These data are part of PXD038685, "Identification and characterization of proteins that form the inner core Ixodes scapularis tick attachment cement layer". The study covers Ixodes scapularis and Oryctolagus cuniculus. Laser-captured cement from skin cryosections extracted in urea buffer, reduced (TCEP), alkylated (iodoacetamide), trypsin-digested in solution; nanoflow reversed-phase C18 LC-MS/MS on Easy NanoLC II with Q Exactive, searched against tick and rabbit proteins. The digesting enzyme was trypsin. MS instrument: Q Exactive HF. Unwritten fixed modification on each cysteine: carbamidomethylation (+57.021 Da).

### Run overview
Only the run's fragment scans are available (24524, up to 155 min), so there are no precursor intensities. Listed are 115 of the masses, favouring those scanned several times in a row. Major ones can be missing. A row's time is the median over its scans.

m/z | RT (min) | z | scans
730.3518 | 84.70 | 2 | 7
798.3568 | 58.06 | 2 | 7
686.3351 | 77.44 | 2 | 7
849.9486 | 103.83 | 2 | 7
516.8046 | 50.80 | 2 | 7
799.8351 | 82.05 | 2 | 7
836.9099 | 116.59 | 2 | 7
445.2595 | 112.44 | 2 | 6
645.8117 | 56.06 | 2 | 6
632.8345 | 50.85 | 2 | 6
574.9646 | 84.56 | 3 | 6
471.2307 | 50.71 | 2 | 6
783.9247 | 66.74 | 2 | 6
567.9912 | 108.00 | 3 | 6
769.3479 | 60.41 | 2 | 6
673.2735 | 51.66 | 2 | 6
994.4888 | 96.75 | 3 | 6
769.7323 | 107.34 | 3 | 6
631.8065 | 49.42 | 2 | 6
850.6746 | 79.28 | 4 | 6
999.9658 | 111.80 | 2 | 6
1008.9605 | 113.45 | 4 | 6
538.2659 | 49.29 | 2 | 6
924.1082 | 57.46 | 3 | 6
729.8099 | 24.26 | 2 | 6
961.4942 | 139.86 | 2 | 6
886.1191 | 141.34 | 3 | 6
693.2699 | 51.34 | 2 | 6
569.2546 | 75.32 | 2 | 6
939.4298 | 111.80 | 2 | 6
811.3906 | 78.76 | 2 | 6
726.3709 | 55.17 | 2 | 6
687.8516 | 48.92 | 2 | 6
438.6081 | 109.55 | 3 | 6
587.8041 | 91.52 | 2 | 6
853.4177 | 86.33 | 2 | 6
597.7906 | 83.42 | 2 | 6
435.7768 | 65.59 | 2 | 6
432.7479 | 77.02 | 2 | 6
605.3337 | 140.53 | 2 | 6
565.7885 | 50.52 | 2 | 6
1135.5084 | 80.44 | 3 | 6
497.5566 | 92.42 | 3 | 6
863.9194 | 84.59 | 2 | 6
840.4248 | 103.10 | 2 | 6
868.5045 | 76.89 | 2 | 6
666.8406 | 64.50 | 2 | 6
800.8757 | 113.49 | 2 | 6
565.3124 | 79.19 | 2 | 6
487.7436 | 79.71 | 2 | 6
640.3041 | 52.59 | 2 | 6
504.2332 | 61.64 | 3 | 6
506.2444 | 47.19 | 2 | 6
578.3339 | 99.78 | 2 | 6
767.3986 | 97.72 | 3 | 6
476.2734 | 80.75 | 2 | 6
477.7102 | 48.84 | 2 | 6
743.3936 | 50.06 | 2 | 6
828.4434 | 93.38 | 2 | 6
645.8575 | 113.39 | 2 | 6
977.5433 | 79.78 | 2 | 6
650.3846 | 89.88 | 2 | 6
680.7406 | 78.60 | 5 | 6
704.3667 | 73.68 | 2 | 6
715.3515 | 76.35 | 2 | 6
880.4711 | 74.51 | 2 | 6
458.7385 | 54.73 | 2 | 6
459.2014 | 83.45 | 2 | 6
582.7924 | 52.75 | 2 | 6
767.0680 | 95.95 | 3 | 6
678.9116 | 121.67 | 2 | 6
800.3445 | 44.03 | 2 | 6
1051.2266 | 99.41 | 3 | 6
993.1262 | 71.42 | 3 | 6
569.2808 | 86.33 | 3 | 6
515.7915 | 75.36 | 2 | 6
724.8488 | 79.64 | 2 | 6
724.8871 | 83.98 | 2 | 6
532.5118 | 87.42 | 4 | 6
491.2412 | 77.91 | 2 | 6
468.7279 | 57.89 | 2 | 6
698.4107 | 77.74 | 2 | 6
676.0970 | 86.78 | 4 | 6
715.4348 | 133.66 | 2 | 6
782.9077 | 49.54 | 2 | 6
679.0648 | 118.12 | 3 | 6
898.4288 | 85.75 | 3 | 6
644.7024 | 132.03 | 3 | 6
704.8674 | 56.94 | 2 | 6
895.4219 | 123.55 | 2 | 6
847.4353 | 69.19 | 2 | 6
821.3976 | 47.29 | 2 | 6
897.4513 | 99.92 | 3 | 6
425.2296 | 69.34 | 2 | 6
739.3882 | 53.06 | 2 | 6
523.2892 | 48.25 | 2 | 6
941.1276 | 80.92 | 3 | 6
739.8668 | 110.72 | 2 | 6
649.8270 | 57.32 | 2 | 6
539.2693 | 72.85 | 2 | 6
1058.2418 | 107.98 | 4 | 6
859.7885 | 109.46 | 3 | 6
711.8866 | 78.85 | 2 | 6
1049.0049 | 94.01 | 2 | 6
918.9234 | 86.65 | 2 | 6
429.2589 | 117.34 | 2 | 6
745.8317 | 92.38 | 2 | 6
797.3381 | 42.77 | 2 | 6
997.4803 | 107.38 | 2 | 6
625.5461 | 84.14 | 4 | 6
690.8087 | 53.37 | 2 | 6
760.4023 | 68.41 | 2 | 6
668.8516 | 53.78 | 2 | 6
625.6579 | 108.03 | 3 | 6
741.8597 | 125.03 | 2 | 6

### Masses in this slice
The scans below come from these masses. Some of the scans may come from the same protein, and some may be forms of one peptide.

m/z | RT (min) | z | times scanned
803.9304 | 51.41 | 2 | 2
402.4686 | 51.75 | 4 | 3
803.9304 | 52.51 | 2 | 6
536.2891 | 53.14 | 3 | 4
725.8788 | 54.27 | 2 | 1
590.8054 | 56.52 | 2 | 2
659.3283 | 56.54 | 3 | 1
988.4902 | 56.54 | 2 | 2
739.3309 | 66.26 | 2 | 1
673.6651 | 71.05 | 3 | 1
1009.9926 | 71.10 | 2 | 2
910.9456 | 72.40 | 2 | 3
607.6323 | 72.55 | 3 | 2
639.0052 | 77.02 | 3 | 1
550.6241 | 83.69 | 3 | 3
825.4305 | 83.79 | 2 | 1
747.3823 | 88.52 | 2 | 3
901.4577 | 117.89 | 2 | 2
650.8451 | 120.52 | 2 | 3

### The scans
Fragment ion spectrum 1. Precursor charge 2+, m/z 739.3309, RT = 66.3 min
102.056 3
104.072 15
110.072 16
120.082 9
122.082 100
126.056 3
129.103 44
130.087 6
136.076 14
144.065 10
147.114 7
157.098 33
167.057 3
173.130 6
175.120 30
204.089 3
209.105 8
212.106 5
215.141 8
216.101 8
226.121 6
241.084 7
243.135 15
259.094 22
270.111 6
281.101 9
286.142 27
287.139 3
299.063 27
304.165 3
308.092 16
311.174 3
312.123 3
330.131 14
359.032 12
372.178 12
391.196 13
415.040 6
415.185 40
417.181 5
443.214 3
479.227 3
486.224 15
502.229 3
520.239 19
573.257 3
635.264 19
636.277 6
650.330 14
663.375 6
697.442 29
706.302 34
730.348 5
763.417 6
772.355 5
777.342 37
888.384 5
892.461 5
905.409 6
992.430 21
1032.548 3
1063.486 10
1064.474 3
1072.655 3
Peak identities: 175.120 y1 +R, 304.165 y2 +E, 391.196 y3 +S, 520.239 y4 +E, 635.264 y5 +D, 706.302 y6 +A, 777.342 y7 +A, 905.409 y8 +Q, 992.430 y9 +S, 1063.486 y10 +A, 157.098 b1 +(+43.01)-L, 286.142 b2 +E, 415.185 b3 +E, 486.224 b4 +A, 573.257 b5 +S, 772.355 b7 +QA, 287.139 y2-NH3, 502.229 y4-H2O, 888.384 y8-NH3, 129.103 a1, 216.101 int. SQ, 241.084 int. EE-H2O, 259.094 int. EE, 312.123 int. EEA-H2O, 330.131 int. EEA, 102.056 imm. E
Leading candidate: (+43.01)-LEEASQAADESER
P(correct): 0.90

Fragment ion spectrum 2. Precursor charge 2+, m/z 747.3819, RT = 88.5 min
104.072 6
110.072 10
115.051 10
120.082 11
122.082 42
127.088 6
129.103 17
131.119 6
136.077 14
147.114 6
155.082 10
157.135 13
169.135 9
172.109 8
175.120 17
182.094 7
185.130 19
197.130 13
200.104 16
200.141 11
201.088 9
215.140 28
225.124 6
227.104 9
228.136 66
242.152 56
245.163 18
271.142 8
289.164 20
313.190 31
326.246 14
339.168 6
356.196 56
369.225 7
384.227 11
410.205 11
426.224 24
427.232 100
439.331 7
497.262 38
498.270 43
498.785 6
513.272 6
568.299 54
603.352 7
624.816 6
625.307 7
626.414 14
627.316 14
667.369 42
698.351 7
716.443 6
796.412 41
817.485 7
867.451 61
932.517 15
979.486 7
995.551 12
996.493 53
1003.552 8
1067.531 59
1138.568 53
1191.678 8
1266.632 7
Peak identities: 175.120 y1 +R, 289.164 y2 +N, 426.224 y3 +H, 497.262 y4 +A, 568.299 y5 +A, 667.369 y6 +V, 796.412 y7 +E, 867.451 y8 +A, 996.493 y9 +E, 1067.531 y10 +A, 1138.568 y11 +A, 1266.632 y12 +Q, 115.051 b1 +(+43.01)-A, 228.136 b2 +L, 356.196 b3 +Q, 427.232 b4 +A, 498.270 b5 +A, 627.316 b6 +E, 698.351 b7 +A, 624.816 y12-H2O++, 625.307 y12-NH3++, 339.168 b3-NH3, 410.205 b4-NH3, 979.486 b10-H2O, 200.141 a2, 172.109 int. QA-CO, 200.104 int. QA, 201.088 int. AE, 242.152 int. LQ, 271.142 int. QAA, 313.190 int. LQA, 384.227 int. LQAA, 110.072 imm. H
Leading candidate: (+43.01)-ALQAAEAEVAAHNR
P(correct): 0.90

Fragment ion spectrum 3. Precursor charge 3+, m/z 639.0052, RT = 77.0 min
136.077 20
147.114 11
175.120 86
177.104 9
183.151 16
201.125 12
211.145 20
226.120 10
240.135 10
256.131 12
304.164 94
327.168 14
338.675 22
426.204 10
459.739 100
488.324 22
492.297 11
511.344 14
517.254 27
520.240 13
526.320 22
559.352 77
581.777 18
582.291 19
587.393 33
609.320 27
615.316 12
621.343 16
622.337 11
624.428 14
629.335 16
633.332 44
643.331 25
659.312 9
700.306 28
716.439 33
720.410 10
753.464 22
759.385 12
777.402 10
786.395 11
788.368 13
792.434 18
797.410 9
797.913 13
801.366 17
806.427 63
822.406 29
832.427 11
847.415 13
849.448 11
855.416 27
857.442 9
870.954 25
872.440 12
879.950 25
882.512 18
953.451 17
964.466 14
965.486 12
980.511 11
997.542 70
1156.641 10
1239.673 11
Peak identities: 175.120 y1 +R, 304.164 y2 +E, 520.240 y4 +SE, 338.675 y5++ +R, 459.739 y7++ +LE, 517.254 y8++ +D, 581.777 y9++ +E, 759.385 y12++ +LLE, 879.950 y14++ +IQ, 511.344 b4, 624.428 b5 +L, 753.464 b6 +E, 882.512 b7 +E, 997.542 b8 +D, 1239.673 b10 +LE, 806.427 b13++ +RSE, 870.954 b14++ +E, 659.312 y5-NH3, 788.368 y6-NH3, 980.511 b8-NH3, 797.913 b13-NH3++, 633.332 precursor-NH3+++
Leading candidate: RIQLLEEDLERSEER
P(correct): 0.99

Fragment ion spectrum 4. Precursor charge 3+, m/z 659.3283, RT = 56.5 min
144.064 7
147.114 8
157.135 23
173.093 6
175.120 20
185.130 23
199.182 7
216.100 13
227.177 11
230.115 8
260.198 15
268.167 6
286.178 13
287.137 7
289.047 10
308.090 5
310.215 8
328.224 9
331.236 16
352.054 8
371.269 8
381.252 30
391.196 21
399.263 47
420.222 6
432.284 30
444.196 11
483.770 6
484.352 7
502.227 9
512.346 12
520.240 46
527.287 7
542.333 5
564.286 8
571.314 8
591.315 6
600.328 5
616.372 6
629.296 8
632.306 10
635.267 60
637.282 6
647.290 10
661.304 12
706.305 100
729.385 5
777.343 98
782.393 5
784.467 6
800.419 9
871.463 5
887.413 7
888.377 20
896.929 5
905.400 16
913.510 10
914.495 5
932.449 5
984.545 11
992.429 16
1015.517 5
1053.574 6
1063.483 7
Relative to scan 1, this peptide measures about 498.32 Da heavier. Recurring here: scan 1's y1, y3, y4, y5, y6, y7, y8 and y9. Moved by the same mass: scan 1's b2 to 784.467 (b7 here), b3 to 913.510 (b8 here), b4 to 984.545 (b9 here).
Peak identities: 175.120 y1 +R, 391.196 y3 +SE, 520.240 y4 +E, 635.267 y5 +D, 706.305 y6 +A, 777.343 y7 +A, 905.400 y8 +Q, 992.429 y9 +S, 185.130 b2 +IA, 286.178 b3 +T, 542.333 b5 +QK, 784.467 b7 +LE, 913.510 b8 +E, 984.545 b9 +A, 287.137 y2-NH3, 502.227 y4-H2O, 888.377 y8-NH3, 444.196 y8-H2O++, 268.167 b3-H2O, 483.770 b9-H2O++, 1053.574 b10-H2O, 527.287 b10-H2O++, 591.315 b11-H2O++, 157.135 a2, 173.093 int. AT, 216.100 int. SQ, 230.115 int. TQ
Leading candidate: IATQKLEEASQAADESER
P(correct): 0.99

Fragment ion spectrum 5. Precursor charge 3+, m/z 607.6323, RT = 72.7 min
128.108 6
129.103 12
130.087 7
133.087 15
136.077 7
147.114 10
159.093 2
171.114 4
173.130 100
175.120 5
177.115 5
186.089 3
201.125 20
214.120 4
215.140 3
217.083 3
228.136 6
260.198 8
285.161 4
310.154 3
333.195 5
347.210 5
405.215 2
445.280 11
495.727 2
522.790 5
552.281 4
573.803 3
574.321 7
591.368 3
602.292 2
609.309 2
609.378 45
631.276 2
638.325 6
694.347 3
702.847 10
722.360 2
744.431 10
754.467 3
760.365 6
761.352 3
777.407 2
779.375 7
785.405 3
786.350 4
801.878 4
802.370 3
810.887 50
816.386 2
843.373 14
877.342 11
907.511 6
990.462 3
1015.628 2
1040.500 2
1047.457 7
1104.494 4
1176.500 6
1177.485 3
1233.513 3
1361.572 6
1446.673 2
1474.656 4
Peak identities: 147.114 y1 +K, 260.198 y2 +L, 445.280 y4 +GQ, 574.321 y5 +E, 744.431 y7 +GL, 573.803 y10++ +RMD, 638.325 y11++ +E, 702.847 y12++ +E, 760.365 y13++ +D, 810.887 y14++ +T, 201.125 b2 +SI, 129.103 y1-H2O, 130.087 y1-NH3, 801.878 y14-H2O++, 802.370 y14-NH3++, 173.130 a2, 171.114 int. GL, 186.089 int. GQ, 215.140 int. IT, 217.083 int. TD
Leading candidate: SITDEERMDGLEGQLK
P(correct): 0.99

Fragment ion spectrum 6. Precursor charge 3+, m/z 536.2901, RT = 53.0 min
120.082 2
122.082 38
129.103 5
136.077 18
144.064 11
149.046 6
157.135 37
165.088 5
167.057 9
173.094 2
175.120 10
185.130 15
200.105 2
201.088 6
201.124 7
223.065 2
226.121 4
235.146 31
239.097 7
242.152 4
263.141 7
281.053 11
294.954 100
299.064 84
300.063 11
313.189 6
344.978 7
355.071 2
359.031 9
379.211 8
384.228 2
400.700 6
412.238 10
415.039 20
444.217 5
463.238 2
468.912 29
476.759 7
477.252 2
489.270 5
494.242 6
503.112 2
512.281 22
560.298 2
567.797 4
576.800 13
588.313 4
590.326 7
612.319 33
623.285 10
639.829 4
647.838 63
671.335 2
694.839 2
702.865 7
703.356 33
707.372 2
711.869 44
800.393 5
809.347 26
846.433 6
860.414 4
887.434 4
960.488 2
Peak identities: 175.120 y1 +R, 412.238 y7++, 476.759 y8++ +E, 512.281 y9++ +A, 576.800 y10++ +E, 612.319 y11++ +A, 647.838 y12++ +A, 711.869 y13++ +Q, 185.130 b2 +AL, 313.189 b3 +Q, 384.228 b4 +A, 707.372 y6-NH3, 567.797 y10-H2O++, 702.865 y13-H2O++, 703.356 y13-NH3++, 157.135 a2, 242.152 int. VAA, 379.211 int. VAAH
Leading candidate: ALQAAEAEVAAHNRR
P(correct): 0.99

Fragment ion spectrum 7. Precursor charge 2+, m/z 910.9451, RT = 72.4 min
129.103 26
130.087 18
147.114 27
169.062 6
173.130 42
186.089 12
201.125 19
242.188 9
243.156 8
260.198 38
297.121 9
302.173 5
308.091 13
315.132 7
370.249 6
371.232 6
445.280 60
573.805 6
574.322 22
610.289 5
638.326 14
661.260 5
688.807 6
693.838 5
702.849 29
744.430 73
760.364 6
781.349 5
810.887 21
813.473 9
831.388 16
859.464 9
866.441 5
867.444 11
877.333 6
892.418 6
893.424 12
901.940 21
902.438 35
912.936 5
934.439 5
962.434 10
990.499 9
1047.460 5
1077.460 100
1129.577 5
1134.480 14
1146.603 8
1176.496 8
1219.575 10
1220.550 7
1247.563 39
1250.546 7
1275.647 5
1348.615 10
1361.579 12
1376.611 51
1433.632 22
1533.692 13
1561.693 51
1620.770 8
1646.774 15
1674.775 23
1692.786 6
Same neutral mass as scan 5, at another charge and at about the same time. The peaks in common include that scan's y4, y5, y7, y10++, y11++, y12++, y13++ and y14++.
Peak identities: 147.114 y1 +K, 260.198 y2 +L, 445.280 y4 +GQ, 574.322 y5 +E, 744.430 y7 +GL, 859.464 y8 +D, 990.499 y9 +M, 1146.603 y10 +R, 573.805 y10++, 1275.647 y11 +E, 638.326 y11++, 702.849 y12++ +E, 760.364 y13++ +D, 1620.770 y14 +T, 810.887 y14++, 201.125 b2 +SI, 302.173 b3 +T, 831.388 b7, 962.434 b8 +M, 1077.460 b9 +D, 1134.480 b10 +G, 1247.563 b11 +L, 1376.611 b12 +E, 688.807 b12++, 1433.632 b13 +G, 1561.693 b14 +Q, 781.349 b14++, 1674.775 b15 +L, 129.103 y1-H2O, 130.087 y1-NH3, 242.188 y2-H2O, 370.249 y3-H2O, 371.232 y3-NH3, 1129.577 y10-NH3, 693.838 y12-H2O++, 173.130 a2, 934.439 a8, 1219.575 a11, 1348.615 a12, 1533.692 a14, 1646.774 a15, 901.940 precursor-H2O++, 902.438 precursor-NH3++, 186.089 int. GQ, 297.121 int. EGQ-H2O, 315.132 int. EGQ
Leading candidate: SITDEERMDGLEGQLK
P(correct): 0.99

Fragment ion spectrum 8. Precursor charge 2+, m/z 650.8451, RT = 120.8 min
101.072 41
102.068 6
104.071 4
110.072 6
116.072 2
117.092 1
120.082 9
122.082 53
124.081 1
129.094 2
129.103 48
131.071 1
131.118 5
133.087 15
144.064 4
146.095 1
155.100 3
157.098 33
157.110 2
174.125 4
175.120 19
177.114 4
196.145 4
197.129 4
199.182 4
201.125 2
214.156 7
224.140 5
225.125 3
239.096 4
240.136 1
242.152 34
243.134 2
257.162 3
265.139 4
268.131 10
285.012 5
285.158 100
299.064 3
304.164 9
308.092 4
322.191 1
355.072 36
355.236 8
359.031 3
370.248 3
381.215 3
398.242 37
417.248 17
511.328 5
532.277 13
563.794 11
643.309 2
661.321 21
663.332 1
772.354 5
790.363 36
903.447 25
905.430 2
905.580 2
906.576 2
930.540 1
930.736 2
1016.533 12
Peak identities: 175.120 y1 +R, 304.164 y2 +E, 417.248 y3 +L, 532.277 y4 +D, 661.321 y5 +E, 790.363 y6 +E, 903.447 y7 +L, 1016.533 y8 +L, 157.098 b1 +(+43.01)-I, 285.158 b2 +Q, 398.242 b3 +L, 511.328 b4 +L, 157.110 y1-H2O, 643.309 y5-H2O, 772.354 y6-H2O, 563.794 y9-H2O++, 268.131 b2-NH3, 381.215 b3-NH3, 129.103 a1, 257.162 a2, 370.248 a3, 214.156 int. QL-CO, 225.125 int. LE-H2O, 242.152 int. QL, 243.134 int. LE, 355.236 int. QLL, 101.072 imm. Q
Leading candidate: (+43.01)-IQLLEEDLER
P(correct): 0.90

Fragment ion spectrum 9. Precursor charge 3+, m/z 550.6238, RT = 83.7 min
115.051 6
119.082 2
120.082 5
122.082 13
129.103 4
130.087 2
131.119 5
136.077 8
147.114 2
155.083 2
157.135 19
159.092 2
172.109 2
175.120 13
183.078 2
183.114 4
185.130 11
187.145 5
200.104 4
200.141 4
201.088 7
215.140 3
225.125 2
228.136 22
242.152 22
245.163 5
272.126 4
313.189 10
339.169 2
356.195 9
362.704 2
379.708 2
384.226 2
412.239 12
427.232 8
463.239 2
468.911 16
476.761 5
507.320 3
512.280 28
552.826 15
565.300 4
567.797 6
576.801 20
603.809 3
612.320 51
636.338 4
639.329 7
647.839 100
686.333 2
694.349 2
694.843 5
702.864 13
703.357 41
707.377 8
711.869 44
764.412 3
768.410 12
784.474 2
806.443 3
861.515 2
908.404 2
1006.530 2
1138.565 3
Compared with scan 6, the neutral mass is about 43.00 Da heavier. Shared peaks include that scan's y1, y7++, y8++, y9++, y10++, y11++, y12++ and y13++. Shifted by that mass: scan 6's b2 to 228.136, b3 to 356.195, b4 to 427.232.
Peak identities: 175.120 y1 +R, 362.704 y6++, 412.239 y7++ +V, 476.761 y8++ +E, 512.280 y9++ +A, 576.801 y10++ +E, 612.320 y11++ +A, 647.839 y12++ +A, 711.869 y13++ +Q, 768.410 y14++ +L, 115.051 b1 +(+43.01)-A, 228.136 b2 +L, 356.195 b3 +Q, 427.232 b4 +A, 565.300 y4-NH3, 636.338 y5-NH3, 707.377 y6-NH3, 806.443 y7-NH3, 1006.530 y9-NH3, 567.797 y10-H2O++, 603.809 y11-NH3++, 639.329 y12-NH3++, 702.864 y13-H2O++, 703.357 y13-NH3++, 339.169 b3-NH3, 200.141 a2, 172.109 int. QA-CO, 183.078 int. AE-H2O, 200.104 int. QA, 201.088 int. AE, 242.152 int. LQ, 272.126 int. AAE, 313.189 int. LQA, 384.226 int. LQAA
Leading candidate: (+43.01)-ALQAAEAEVAAHNRR
P(correct): 0.85

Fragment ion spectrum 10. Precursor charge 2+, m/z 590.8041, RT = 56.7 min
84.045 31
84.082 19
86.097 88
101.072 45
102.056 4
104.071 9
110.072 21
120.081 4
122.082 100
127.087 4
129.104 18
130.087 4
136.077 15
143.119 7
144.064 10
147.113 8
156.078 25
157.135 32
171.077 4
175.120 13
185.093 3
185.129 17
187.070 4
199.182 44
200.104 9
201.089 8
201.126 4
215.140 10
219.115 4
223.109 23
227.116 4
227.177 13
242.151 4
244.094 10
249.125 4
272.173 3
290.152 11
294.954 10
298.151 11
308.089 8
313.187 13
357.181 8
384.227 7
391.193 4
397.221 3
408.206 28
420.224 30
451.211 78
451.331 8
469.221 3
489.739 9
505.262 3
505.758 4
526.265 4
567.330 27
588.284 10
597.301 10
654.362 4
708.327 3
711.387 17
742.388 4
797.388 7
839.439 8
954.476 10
Relative to scan 6, the neutral mass is about 426.25 Da lighter. The peaks in common include that scan's b2, b3 and b4.
Peak identities: 156.078 y1 +H, 227.116 y2 +A, 298.151 y3 +A, 397.221 y4 +V, 526.265 y5 +E, 597.301 y6 +A, 797.388 y8 +AE, 185.129 b2 +AL, 313.187 b3 +Q, 384.227 b4 +A, 290.152 y6-H2O++, 708.327 y7-H2O, 489.739 y10-H2O++, 157.135 a2, 242.151 int. VAA, 84.045 imm. E-H2O, 86.097 imm. L/I, 101.072 imm. Q, 102.056 imm. E, 110.072 imm. H
Leading candidate: ALQAAEAEVAAH
P(correct): 0.99

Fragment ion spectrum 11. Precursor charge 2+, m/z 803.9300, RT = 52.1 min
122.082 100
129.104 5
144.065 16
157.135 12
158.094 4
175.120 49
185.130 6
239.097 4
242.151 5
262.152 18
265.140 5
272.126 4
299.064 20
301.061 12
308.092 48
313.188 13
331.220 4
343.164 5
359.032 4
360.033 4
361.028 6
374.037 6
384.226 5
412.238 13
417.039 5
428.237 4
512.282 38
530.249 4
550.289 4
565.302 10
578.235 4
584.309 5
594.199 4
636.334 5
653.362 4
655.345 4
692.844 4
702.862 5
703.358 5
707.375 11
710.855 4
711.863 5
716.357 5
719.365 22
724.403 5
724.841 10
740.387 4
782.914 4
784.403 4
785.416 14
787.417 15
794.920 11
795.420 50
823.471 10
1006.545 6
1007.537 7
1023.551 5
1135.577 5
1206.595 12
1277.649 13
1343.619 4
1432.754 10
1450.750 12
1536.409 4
The same neutral mass as scan 6, at another charge. Recurring here: scan 6's b2, b3, b4, y1, y7++, y9++ and y13++.
Peak identities: 175.120 y1 +R, 331.220 y2 +R, 653.362 y5 +AHN, 724.403 y6 +A, 823.471 y7 +V, 412.238 y7++, 1023.551 y9 +AE, 512.282 y9++, 711.863 y13++, 185.130 b2 +AL, 313.188 b3 +Q, 384.226 b4 +A, 584.309 b6 +AE, 655.345 b7 +A, 1432.754 b14, 158.094 y1-NH3, 428.237 y3-NH3, 565.302 y4-NH3, 636.334 y5-NH3, 707.375 y6-NH3, 1135.577 y10-NH3, 1206.595 y11-NH3, 1277.649 y12-NH3, 702.862 y13-H2O++, 703.358 y13-NH3++, 1007.537 b11-H2O, 157.135 a2, 794.920 precursor-H2O++, 795.420 precursor-NH3++, 242.151 int. LQ, 272.126 int. AAE, 343.164 int. AAEA
Leading candidate: ALQAAEAEVAAHNRR
P(correct): 0.99

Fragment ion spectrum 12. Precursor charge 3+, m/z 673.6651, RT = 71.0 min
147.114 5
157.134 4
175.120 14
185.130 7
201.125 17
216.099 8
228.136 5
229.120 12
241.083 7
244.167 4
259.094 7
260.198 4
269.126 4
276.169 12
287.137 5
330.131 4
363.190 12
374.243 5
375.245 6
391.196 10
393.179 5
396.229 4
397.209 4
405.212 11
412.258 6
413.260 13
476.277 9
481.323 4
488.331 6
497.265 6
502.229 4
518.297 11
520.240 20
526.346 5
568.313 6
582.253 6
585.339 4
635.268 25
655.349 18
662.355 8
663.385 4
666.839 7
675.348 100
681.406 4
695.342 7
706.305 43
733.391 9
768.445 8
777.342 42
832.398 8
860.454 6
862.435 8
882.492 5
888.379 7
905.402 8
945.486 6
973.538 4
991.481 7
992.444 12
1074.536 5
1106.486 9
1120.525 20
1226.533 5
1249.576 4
Against scan 4, this peptide measures about 43.01 Da heavier. The peaks in common include scan 4's b2, y1, y3, y4, y5, y6, y7 and y8. Moved by the same mass: scan 4's b5 to 585.339.
Peak identities: 175.120 y1 +R, 391.196 y3 +SE, 520.240 y4 +E, 635.268 y5 +D, 706.305 y6 +A, 777.342 y7 +A, 905.402 y8 +Q, 185.130 b2 +IA, 585.339 b5 +TQK(+43.01), 287.137 y2-NH3, 502.229 y4-H2O, 888.379 y8-NH3, 396.229 b4-H2O, 397.209 b4-NH3, 568.313 b5-NH3, 157.134 a2, 330.131 int. EEA
Leading candidate: IATQK(+43.01)LEEASQAADESER
P(correct): 0.90

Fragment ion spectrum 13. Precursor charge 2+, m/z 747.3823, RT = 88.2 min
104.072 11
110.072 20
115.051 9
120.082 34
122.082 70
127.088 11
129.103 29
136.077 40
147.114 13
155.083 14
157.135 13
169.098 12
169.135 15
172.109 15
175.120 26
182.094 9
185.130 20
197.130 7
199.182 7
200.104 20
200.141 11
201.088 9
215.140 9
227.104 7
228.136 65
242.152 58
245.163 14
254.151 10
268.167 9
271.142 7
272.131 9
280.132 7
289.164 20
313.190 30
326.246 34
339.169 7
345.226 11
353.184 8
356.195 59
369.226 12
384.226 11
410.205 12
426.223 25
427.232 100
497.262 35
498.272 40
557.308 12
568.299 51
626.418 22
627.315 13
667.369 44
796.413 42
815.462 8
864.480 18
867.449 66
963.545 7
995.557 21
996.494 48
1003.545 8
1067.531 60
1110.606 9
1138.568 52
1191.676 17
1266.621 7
The same precursor as scan 2 and at about the same time. The peaks in common include scan 2's y5, y6, y7, y8, y9, y10, y11 and y12.
Peak identities: 175.120 y1 +R, 289.164 y2 +N, 426.223 y3 +H, 497.262 y4 +A, 568.299 y5 +A, 667.369 y6 +V, 796.413 y7 +E, 867.449 y8 +A, 996.494 y9 +E, 1067.531 y10 +A, 1138.568 y11 +A, 1266.621 y12 +Q, 115.051 b1 +(+43.01)-A, 228.136 b2 +L, 356.195 b3 +Q, 427.232 b4 +A, 498.272 b5 +A, 627.315 b6 +E, 339.169 b3-NH3, 410.205 b4-NH3, 200.141 a2, 172.109 int. QA-CO, 200.104 int. QA, 201.088 int. AE, 242.152 int. LQ, 271.142 int. QAA, 313.190 int. LQA, 384.226 int. LQAA, 110.072 imm. H
Leading candidate: (+43.01)-ALQAAEAEVAAHNR
P(correct): 0.90

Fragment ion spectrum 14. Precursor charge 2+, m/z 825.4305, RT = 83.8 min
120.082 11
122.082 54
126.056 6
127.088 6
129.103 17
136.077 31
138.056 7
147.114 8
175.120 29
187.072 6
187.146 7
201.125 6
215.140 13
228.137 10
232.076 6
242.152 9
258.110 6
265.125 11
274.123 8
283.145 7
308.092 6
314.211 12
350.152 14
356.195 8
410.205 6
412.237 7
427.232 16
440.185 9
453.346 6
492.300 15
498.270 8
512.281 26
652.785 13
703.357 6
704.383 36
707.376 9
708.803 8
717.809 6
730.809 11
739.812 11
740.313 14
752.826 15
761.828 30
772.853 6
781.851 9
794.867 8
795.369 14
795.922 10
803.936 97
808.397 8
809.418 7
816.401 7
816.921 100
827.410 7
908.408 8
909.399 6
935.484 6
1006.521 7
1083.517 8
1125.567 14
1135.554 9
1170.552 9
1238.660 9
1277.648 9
The same neutral mass as scan 9, in a different charge state and at about the same time. Recurring here: scan 9's b2, b3, b4, y1, y7++ and y9++.
Peak identities: 175.120 y1 +R, 412.237 y7++, 512.281 y9++ +AE, 228.137 b2 +(+43.01)-AL, 356.195 b3 +Q, 427.232 b4 +A, 498.270 b5 +A, 707.376 y6-NH3, 935.484 y8-NH3, 1006.521 y9-NH3, 1277.648 y12-NH3, 703.357 y13-NH3++, 410.205 b4-NH3, 816.921 precursor-NH3++, 242.152 int. VAA
Leading candidate: (+43.01)-ALQAAEAEVAAHNRR
P(correct): 0.85

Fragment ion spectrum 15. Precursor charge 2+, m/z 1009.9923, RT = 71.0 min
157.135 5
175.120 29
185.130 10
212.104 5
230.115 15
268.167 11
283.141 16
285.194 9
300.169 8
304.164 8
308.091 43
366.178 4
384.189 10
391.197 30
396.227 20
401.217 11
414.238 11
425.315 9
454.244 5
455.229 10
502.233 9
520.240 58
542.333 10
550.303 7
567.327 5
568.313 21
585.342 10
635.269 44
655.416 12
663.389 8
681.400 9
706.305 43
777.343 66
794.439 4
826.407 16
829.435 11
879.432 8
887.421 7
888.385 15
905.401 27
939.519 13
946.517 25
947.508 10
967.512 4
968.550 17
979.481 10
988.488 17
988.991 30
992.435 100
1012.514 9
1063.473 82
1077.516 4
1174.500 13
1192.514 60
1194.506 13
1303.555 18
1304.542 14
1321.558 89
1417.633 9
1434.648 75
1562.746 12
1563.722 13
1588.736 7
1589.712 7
The same neutral mass as scan 12, at another charge and at about the same time. Recurring here: that scan's b5, y1, y3, y4, y5, y6, y7 and y8.
Peak identities: 175.120 y1 +R, 304.164 y2 +E, 391.197 y3 +S, 520.240 y4 +E, 635.269 y5 +D, 706.305 y6 +A, 777.343 y7 +A, 905.401 y8 +Q, 992.435 y9 +S, 1063.473 y10 +A, 1192.514 y11 +E, 1321.558 y12 +E, 1434.648 y13 +L, 185.130 b2 +IA, 414.238 b4 +TQ, 585.342 b5 +K(+43.01), 502.233 y4-H2O, 1174.500 y11-H2O, 1303.555 y12-H2O, 1304.542 y12-NH3, 268.167 b3-H2O, 396.227 b4-H2O, 567.327 b5-H2O, 568.313 b5-NH3, 681.400 b6-NH3, 157.135 a2, 212.104 int. TQ-H2O, 230.115 int. TQ, 285.194 int. K(+43.01)L, 300.169 int. QK(+43.01), 401.217 int. TQK(+43.01)
Leading candidate: IATQK(+43.01)LEEASQAADESER
P(correct): 0.90

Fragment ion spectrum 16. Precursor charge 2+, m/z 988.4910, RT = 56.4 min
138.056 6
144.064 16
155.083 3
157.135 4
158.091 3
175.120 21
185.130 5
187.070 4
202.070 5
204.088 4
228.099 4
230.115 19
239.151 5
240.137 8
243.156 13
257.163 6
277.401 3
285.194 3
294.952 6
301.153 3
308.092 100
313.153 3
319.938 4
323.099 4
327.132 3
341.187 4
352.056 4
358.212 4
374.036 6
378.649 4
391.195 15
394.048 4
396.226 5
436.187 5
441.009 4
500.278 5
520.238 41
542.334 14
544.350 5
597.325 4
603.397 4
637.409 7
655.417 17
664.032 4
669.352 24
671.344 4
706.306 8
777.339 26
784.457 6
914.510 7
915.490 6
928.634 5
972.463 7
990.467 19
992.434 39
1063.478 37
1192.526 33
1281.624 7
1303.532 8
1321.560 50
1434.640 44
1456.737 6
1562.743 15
Same neutral mass as scan 4, in a different charge state and at about the same time. The peaks in common include scan 4's b5, b7, y1, y3, y4, y6, y7 and y9.
Peak identities: 175.120 y1 +R, 391.195 y3 +SE, 520.238 y4 +E, 706.306 y6 +AD, 777.339 y7 +A, 992.434 y9 +SQ, 1063.478 y10 +A, 1192.526 y11 +E, 1321.560 y12 +E, 1434.640 y13 +L, 1562.743 y14 +K, 185.130 b2 +IA, 542.334 b5 +TQK, 655.417 b6 +L, 784.457 b7 +E, 1456.737 b14, 158.091 y1-NH3, 1303.532 y12-H2O, 396.226 b4-H2O, 637.409 b6-H2O, 157.135 a2, 230.115 int. TQ, 257.163 int. QK, 301.153 int. ATQ, 358.212 int. TQK, 500.278 int. KLEE
Leading candidate: IATQKLEEASQAADESER
P(correct): 0.99

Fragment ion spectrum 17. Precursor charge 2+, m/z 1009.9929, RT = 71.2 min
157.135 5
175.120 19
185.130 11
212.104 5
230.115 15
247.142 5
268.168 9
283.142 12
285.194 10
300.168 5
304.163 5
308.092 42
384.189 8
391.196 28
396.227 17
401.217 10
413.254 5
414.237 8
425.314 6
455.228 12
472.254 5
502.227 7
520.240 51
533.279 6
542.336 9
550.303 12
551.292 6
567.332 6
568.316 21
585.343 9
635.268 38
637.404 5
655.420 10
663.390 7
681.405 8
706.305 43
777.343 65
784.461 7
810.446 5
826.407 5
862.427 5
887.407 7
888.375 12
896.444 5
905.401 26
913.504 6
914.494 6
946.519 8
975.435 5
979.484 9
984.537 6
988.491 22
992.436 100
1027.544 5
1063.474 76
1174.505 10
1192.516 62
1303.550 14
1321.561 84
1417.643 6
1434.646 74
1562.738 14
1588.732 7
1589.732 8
The same precursor as scan 15 and at about the same time. The peaks in common include that scan's y6, y7, y8, y9, y10, y11, y12 and y13.
Peak identities: 175.120 y1 +R, 304.163 y2 +E, 391.196 y3 +S, 520.240 y4 +E, 635.268 y5 +D, 706.305 y6 +A, 777.343 y7 +A, 905.401 y8 +Q, 992.436 y9 +S, 1063.474 y10 +A, 1192.516 y11 +E, 1321.561 y12 +E, 1434.646 y13 +L, 185.130 b2 +IA, 414.237 b4 +TQ, 585.343 b5 +K(+43.01), 1027.544 b9, 502.227 y4-H2O, 888.375 y8-NH3, 1174.505 y11-H2O, 1303.550 y12-H2O, 1588.732 y14-NH3, 268.168 b3-H2O, 396.227 b4-H2O, 567.332 b5-H2O, 568.316 b5-NH3, 810.446 b7-NH3, 157.135 a2, 212.104 int. TQ-H2O, 230.115 int. TQ, 285.194 int. K(+43.01)L, 300.168 int. QK(+43.01), 401.217 int. TQK(+43.01), 413.254 int. QK(+43.01)L, 472.254 int. ATQK(+43.01), 1589.732 y14-NH3 isotope
Leading candidate: IATQK(+43.01)LEEASQAADESER
P(correct): 0.90

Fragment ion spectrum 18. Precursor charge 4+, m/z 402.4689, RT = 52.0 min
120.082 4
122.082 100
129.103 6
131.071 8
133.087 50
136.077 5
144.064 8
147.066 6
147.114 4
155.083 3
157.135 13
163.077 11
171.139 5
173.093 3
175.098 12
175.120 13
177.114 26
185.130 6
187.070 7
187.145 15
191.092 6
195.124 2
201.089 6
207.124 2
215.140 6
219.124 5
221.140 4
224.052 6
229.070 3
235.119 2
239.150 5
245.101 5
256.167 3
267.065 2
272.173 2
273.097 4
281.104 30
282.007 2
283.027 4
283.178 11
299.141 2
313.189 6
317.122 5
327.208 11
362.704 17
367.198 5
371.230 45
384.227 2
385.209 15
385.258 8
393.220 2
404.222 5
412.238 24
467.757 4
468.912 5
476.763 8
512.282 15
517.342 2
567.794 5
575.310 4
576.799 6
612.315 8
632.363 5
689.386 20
The same neutral mass as scan 11, in a different charge state and at about the same time. Recurring here: that scan's b2, b3, b4, y1, y7++ and y9++.
Peak identities: 175.120 y1 +R, 362.704 y6++, 412.238 y7++ +V, 476.763 y8++ +E, 512.282 y9++ +A, 576.799 y10++ +E, 612.315 y11++ +A, 185.130 b2 +AL, 313.189 b3 +Q, 384.227 b4 +A, 467.757 y8-H2O++, 567.794 y10-H2O++, 367.198 b4-NH3, 157.135 a2
Leading candidate: ALQAAEAEVAAHNRR
P(correct): 0.99

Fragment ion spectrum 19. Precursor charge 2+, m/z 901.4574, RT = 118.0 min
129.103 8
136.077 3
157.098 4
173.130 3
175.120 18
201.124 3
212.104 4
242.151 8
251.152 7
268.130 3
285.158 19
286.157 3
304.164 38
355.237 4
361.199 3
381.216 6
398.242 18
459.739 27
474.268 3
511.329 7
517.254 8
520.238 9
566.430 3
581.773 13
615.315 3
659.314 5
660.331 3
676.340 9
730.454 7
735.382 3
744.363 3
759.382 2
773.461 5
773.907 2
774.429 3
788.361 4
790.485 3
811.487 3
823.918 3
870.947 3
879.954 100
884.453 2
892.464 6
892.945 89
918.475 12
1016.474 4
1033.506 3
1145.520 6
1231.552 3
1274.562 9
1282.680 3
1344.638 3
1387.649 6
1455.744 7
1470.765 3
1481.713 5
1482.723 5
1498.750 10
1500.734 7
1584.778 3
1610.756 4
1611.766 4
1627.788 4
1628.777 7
Relative to scan 8, the neutral mass is about 501.22 Da heavier. Shared peaks include that scan's b1, b2, b3, b4, y1 and y2. Moved by the same mass: scan 8's y3 to 918.475 (y7 here), y4 to 1033.506 (y8 here).
Peak identities: 175.120 y1 +R, 304.164 y2 +E, 520.238 y4 +SE, 676.340 y5 +R, 918.475 y7 +LE, 459.739 y7++, 1033.506 y8 +D, 517.254 y8++, 581.773 y9++ +E, 759.382 y12++ +LLE, 157.098 b1 +(+43.01)-I, 285.158 b2 +Q, 398.242 b3 +L, 511.329 b4 +L, 884.453 b7 +EED, 1282.680 b10 +LER, 1498.750 b12 +SE, 1627.788 b13 +E, 286.157 y2-H2O, 659.314 y5-NH3, 788.361 y6-NH3, 1016.474 y8-NH3, 1145.520 y9-NH3, 1274.562 y10-NH3, 1387.649 y11-NH3, 1500.734 y12-NH3, 1628.777 y13-NH3, 268.130 b2-NH3, 381.216 b3-NH3, 1481.713 b12-NH3, 1610.756 b13-NH3, 129.103 a1, 892.464 precursor-H2O++, 892.945 precursor-NH3++, 242.151 int. QL, 355.237 int. QLL, 1482.723 b12-NH3 isotope, 1611.766 b13-NH3 isotope
Leading candidate: (+43.01)-IQLLEEDLERSEER
P(correct): 0.85

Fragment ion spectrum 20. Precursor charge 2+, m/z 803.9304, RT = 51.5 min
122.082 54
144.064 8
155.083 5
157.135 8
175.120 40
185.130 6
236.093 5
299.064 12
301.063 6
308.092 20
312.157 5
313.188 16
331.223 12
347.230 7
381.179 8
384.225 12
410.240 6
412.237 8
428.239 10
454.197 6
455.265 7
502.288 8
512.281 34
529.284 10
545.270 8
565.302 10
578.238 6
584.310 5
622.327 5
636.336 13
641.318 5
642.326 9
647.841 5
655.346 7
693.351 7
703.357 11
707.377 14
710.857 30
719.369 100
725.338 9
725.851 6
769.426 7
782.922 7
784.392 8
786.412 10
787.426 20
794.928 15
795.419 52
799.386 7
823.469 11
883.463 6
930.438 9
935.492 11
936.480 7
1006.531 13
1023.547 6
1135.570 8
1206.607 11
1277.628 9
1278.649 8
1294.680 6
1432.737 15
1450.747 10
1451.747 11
The same neutral mass as scan 18, in a different charge state and at about the same time. Shared peaks include scan 18's b2, b3, b4, y1, y7++ and y9++.
Peak identities: 175.120 y1 +R, 331.223 y2 +R, 823.469 y7, 412.237 y7++, 1023.547 y9 +AE, 512.281 y9++, 1294.680 y12 +AAE, 647.841 y12++, 185.130 b2 +AL, 313.188 b3 +Q, 384.225 b4 +A, 455.265 b5 +A, 584.310 b6 +E, 655.346 b7 +A, 784.392 b8 +E, 883.463 b9 +V, 1432.737 b14, 428.239 y3-NH3, 565.302 y4-NH3, 636.336 y5-NH3, 707.377 y6-NH3, 935.492 y8-NH3, 1006.531 y9-NH3, 1135.570 y10-NH3, 1206.607 y11-NH3, 1277.628 y12-NH3, 703.357 y13-NH3++, 936.480 b10-H2O, 157.135 a2, 794.928 precursor-H2O++, 795.419 precursor-NH3++
Leading candidate: ALQAAEAEVAAHNRR
P(correct): 0.99

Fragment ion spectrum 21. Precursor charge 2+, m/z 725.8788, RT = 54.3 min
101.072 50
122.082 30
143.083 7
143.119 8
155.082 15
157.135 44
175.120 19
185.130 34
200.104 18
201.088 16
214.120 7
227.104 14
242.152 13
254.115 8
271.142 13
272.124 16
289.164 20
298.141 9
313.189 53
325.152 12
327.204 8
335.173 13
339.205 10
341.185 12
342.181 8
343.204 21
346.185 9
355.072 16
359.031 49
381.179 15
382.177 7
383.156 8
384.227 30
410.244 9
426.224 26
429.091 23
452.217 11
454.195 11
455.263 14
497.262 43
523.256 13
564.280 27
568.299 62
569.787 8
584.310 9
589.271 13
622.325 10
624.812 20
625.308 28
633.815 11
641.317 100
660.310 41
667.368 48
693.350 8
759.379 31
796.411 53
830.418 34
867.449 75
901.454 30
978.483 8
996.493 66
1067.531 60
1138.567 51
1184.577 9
Against scan 2, the neutral mass is about 43.01 Da lighter. The peaks in common include that scan's y4, y5, y6, y7, y8, y9, y10 and y11. Moved by the same mass: that scan's b2 to 185.130, b3 to 313.189, b4 to 384.227, b5 to 455.263, b6 to 584.310.
Peak identities: 175.120 y1 +R, 289.164 y2 +N, 426.224 y3 +H, 497.262 y4 +A, 568.299 y5 +A, 667.368 y6 +V, 796.411 y7 +E, 867.449 y8 +A, 996.493 y9 +E, 1067.531 y10 +A, 1138.567 y11 +A, 569.787 y11++, 633.815 y12++ +Q, 185.130 b2 +AL, 313.189 b3 +Q, 384.227 b4 +A, 455.263 b5 +A, 584.310 b6 +E, 978.483 y9-H2O, 624.812 y12-H2O++, 625.308 y12-NH3++, 157.135 a2, 143.083 int. AA, 200.104 int. QA, 201.088 int. AE, 242.152 int. LQ, 254.115 int. AAE-H2O, 271.142 int. QAA, 272.124 int. AAE, 101.072 imm. Q
Leading candidate: ALQAAEAEVAAHNR
P(correct): 0.99

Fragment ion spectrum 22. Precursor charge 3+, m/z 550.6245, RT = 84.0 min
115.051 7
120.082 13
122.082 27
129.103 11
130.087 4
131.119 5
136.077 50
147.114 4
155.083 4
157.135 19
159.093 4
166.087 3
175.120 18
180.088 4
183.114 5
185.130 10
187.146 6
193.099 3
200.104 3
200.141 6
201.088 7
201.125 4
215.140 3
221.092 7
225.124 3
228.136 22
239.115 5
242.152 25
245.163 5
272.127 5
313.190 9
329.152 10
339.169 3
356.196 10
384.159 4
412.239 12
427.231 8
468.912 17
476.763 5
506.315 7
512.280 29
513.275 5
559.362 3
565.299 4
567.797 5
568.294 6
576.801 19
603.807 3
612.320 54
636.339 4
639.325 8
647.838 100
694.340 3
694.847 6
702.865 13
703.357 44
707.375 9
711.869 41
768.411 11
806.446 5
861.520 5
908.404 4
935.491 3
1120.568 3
Same precursor as scan 9 and at about the same time. The peaks in common include scan 9's y7++, y8++, y9++, y10++, y11++, y12++, y13++ and y14++.
Peak identities: 175.120 y1 +R, 412.239 y7++, 476.763 y8++ +E, 512.280 y9++ +A, 576.801 y10++ +E, 612.320 y11++ +A, 647.838 y12++ +A, 711.869 y13++ +Q, 768.411 y14++ +L, 115.051 b1 +(+43.01)-A, 228.136 b2 +L, 356.196 b3 +Q, 427.231 b4 +A, 565.299 y4-NH3, 636.339 y5-NH3, 707.375 y6-NH3, 806.446 y7-NH3, 935.491 y8-NH3, 567.797 y10-H2O++, 568.294 y10-NH3++, 603.807 y11-NH3++, 639.325 y12-NH3++, 702.865 y13-H2O++, 703.357 y13-NH3++, 339.169 b3-NH3, 200.141 a2, 200.104 int. QA, 201.088 int. AE, 242.152 int. LQ, 272.127 int. AAE, 313.190 int. LQA
Leading candidate: (+43.01)-ALQAAEAEVAAHNRR
P(correct): 0.85

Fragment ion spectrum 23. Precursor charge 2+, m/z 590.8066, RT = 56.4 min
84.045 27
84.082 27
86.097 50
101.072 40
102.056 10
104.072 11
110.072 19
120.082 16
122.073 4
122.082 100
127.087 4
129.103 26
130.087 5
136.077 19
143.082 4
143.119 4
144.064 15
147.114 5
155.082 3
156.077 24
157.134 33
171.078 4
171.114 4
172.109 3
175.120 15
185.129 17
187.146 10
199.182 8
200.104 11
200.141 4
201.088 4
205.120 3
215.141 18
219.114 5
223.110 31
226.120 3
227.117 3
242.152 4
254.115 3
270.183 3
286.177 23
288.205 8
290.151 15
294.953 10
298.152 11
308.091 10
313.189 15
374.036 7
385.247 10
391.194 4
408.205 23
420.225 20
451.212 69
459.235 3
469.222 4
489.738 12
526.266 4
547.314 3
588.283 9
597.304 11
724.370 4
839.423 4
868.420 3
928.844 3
The same precursor as scan 10 and at about the same time. Shared peaks include that scan's b2, b3, y1, y2, y3, y5 and y6.
Peak identities: 156.077 y1 +H, 227.117 y2 +A, 298.152 y3 +A, 526.266 y5 +EV, 597.304 y6 +A, 868.420 y9 +AAE, 185.129 b2 +AL, 313.189 b3 +Q, 290.151 y6-H2O++, 489.738 y10-H2O++, 157.134 a2, 242.152 int. VAA, 84.045 imm. E-H2O, 86.097 imm. L/I, 101.072 imm. Q, 102.056 imm. E, 110.072 imm. H
Leading candidate: ALQAAEAEVAAH
P(correct): 0.99

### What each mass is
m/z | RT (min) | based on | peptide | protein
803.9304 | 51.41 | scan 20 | ALQAAEAEVAAHNRR | Putative tropomyosin (A0A4D5RAX6)
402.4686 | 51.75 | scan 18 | ALQAAEAEVAAHNRR | Putative tropomyosin (A0A4D5RAX6)
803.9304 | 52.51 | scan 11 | ALQAAEAEVAAHNRR | Putative tropomyosin (A0A4D5RAX6)
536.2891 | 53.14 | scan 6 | ALQAAEAEVAAHNRR | Putative tropomyosin (A0A4D5RAX6)
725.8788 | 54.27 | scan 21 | ALQAAEAEVAAHNR | Putative tropomyosin (A0A4D5RAX6)
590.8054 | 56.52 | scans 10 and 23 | ALQAAEAEVAAH | Putative tropomyosin (A0A4D5RAX6)
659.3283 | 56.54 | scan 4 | IATQKLEEASQAADESER | Putative tropomyosin (A0A4D5RAX6)
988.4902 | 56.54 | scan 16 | IATQKLEEASQAADESER | Putative tropomyosin (A0A4D5RAX6)
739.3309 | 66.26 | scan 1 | (+43.01)-LEEASQAADESER | Putative tropomyosin (A0A4D5RAX6)
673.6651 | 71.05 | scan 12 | IATQK(+43.01)LEEASQAADESER | Putative tropomyosin (A0A4D5RAX6)
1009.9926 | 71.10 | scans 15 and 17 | IATQK(+43.01)LEEASQAADESER | Putative tropomyosin (A0A4D5RAX6)
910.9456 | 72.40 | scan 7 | SITDEERMDGLEGQLK | Putative tropomyosin (A0A4D5RAX6)
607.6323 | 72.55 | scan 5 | SITDEERMDGLEGQLK | Putative tropomyosin (A0A4D5RAX6)
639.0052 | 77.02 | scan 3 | RIQLLEEDLERSEER | Putative tropomyosin (A0A4D5RAX6)
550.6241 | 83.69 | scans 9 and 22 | (+43.01)-ALQAAEAEVAAHNRR | Putative tropomyosin (A0A4D5RAX6)
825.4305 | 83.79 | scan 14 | (+43.01)-ALQAAEAEVAAHNRR | Putative tropomyosin (A0A4D5RAX6)
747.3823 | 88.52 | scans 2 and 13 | (+43.01)-ALQAAEAEVAAHNR | Putative tropomyosin (A0A4D5RAX6)
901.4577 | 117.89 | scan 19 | (+43.01)-IQLLEEDLERSEER | Putative tropomyosin (A0A4D5RAX6)
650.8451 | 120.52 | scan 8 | (+43.01)-IQLLEEDLER | Putative tropomyosin (A0A4D5RAX6)

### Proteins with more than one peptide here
- Scans 1, 2, 3, 4, 5, 6, 7, 8, 9, 10, 11, 12, 13, 14, 15, 16, 17, 18, 19, 20, 21, 22 and 23: 9 peptides of Putative tropomyosin (A0A4D5RAX6). These scans cover residues 65-93, 96-113 and 122-137 of its 305 residues.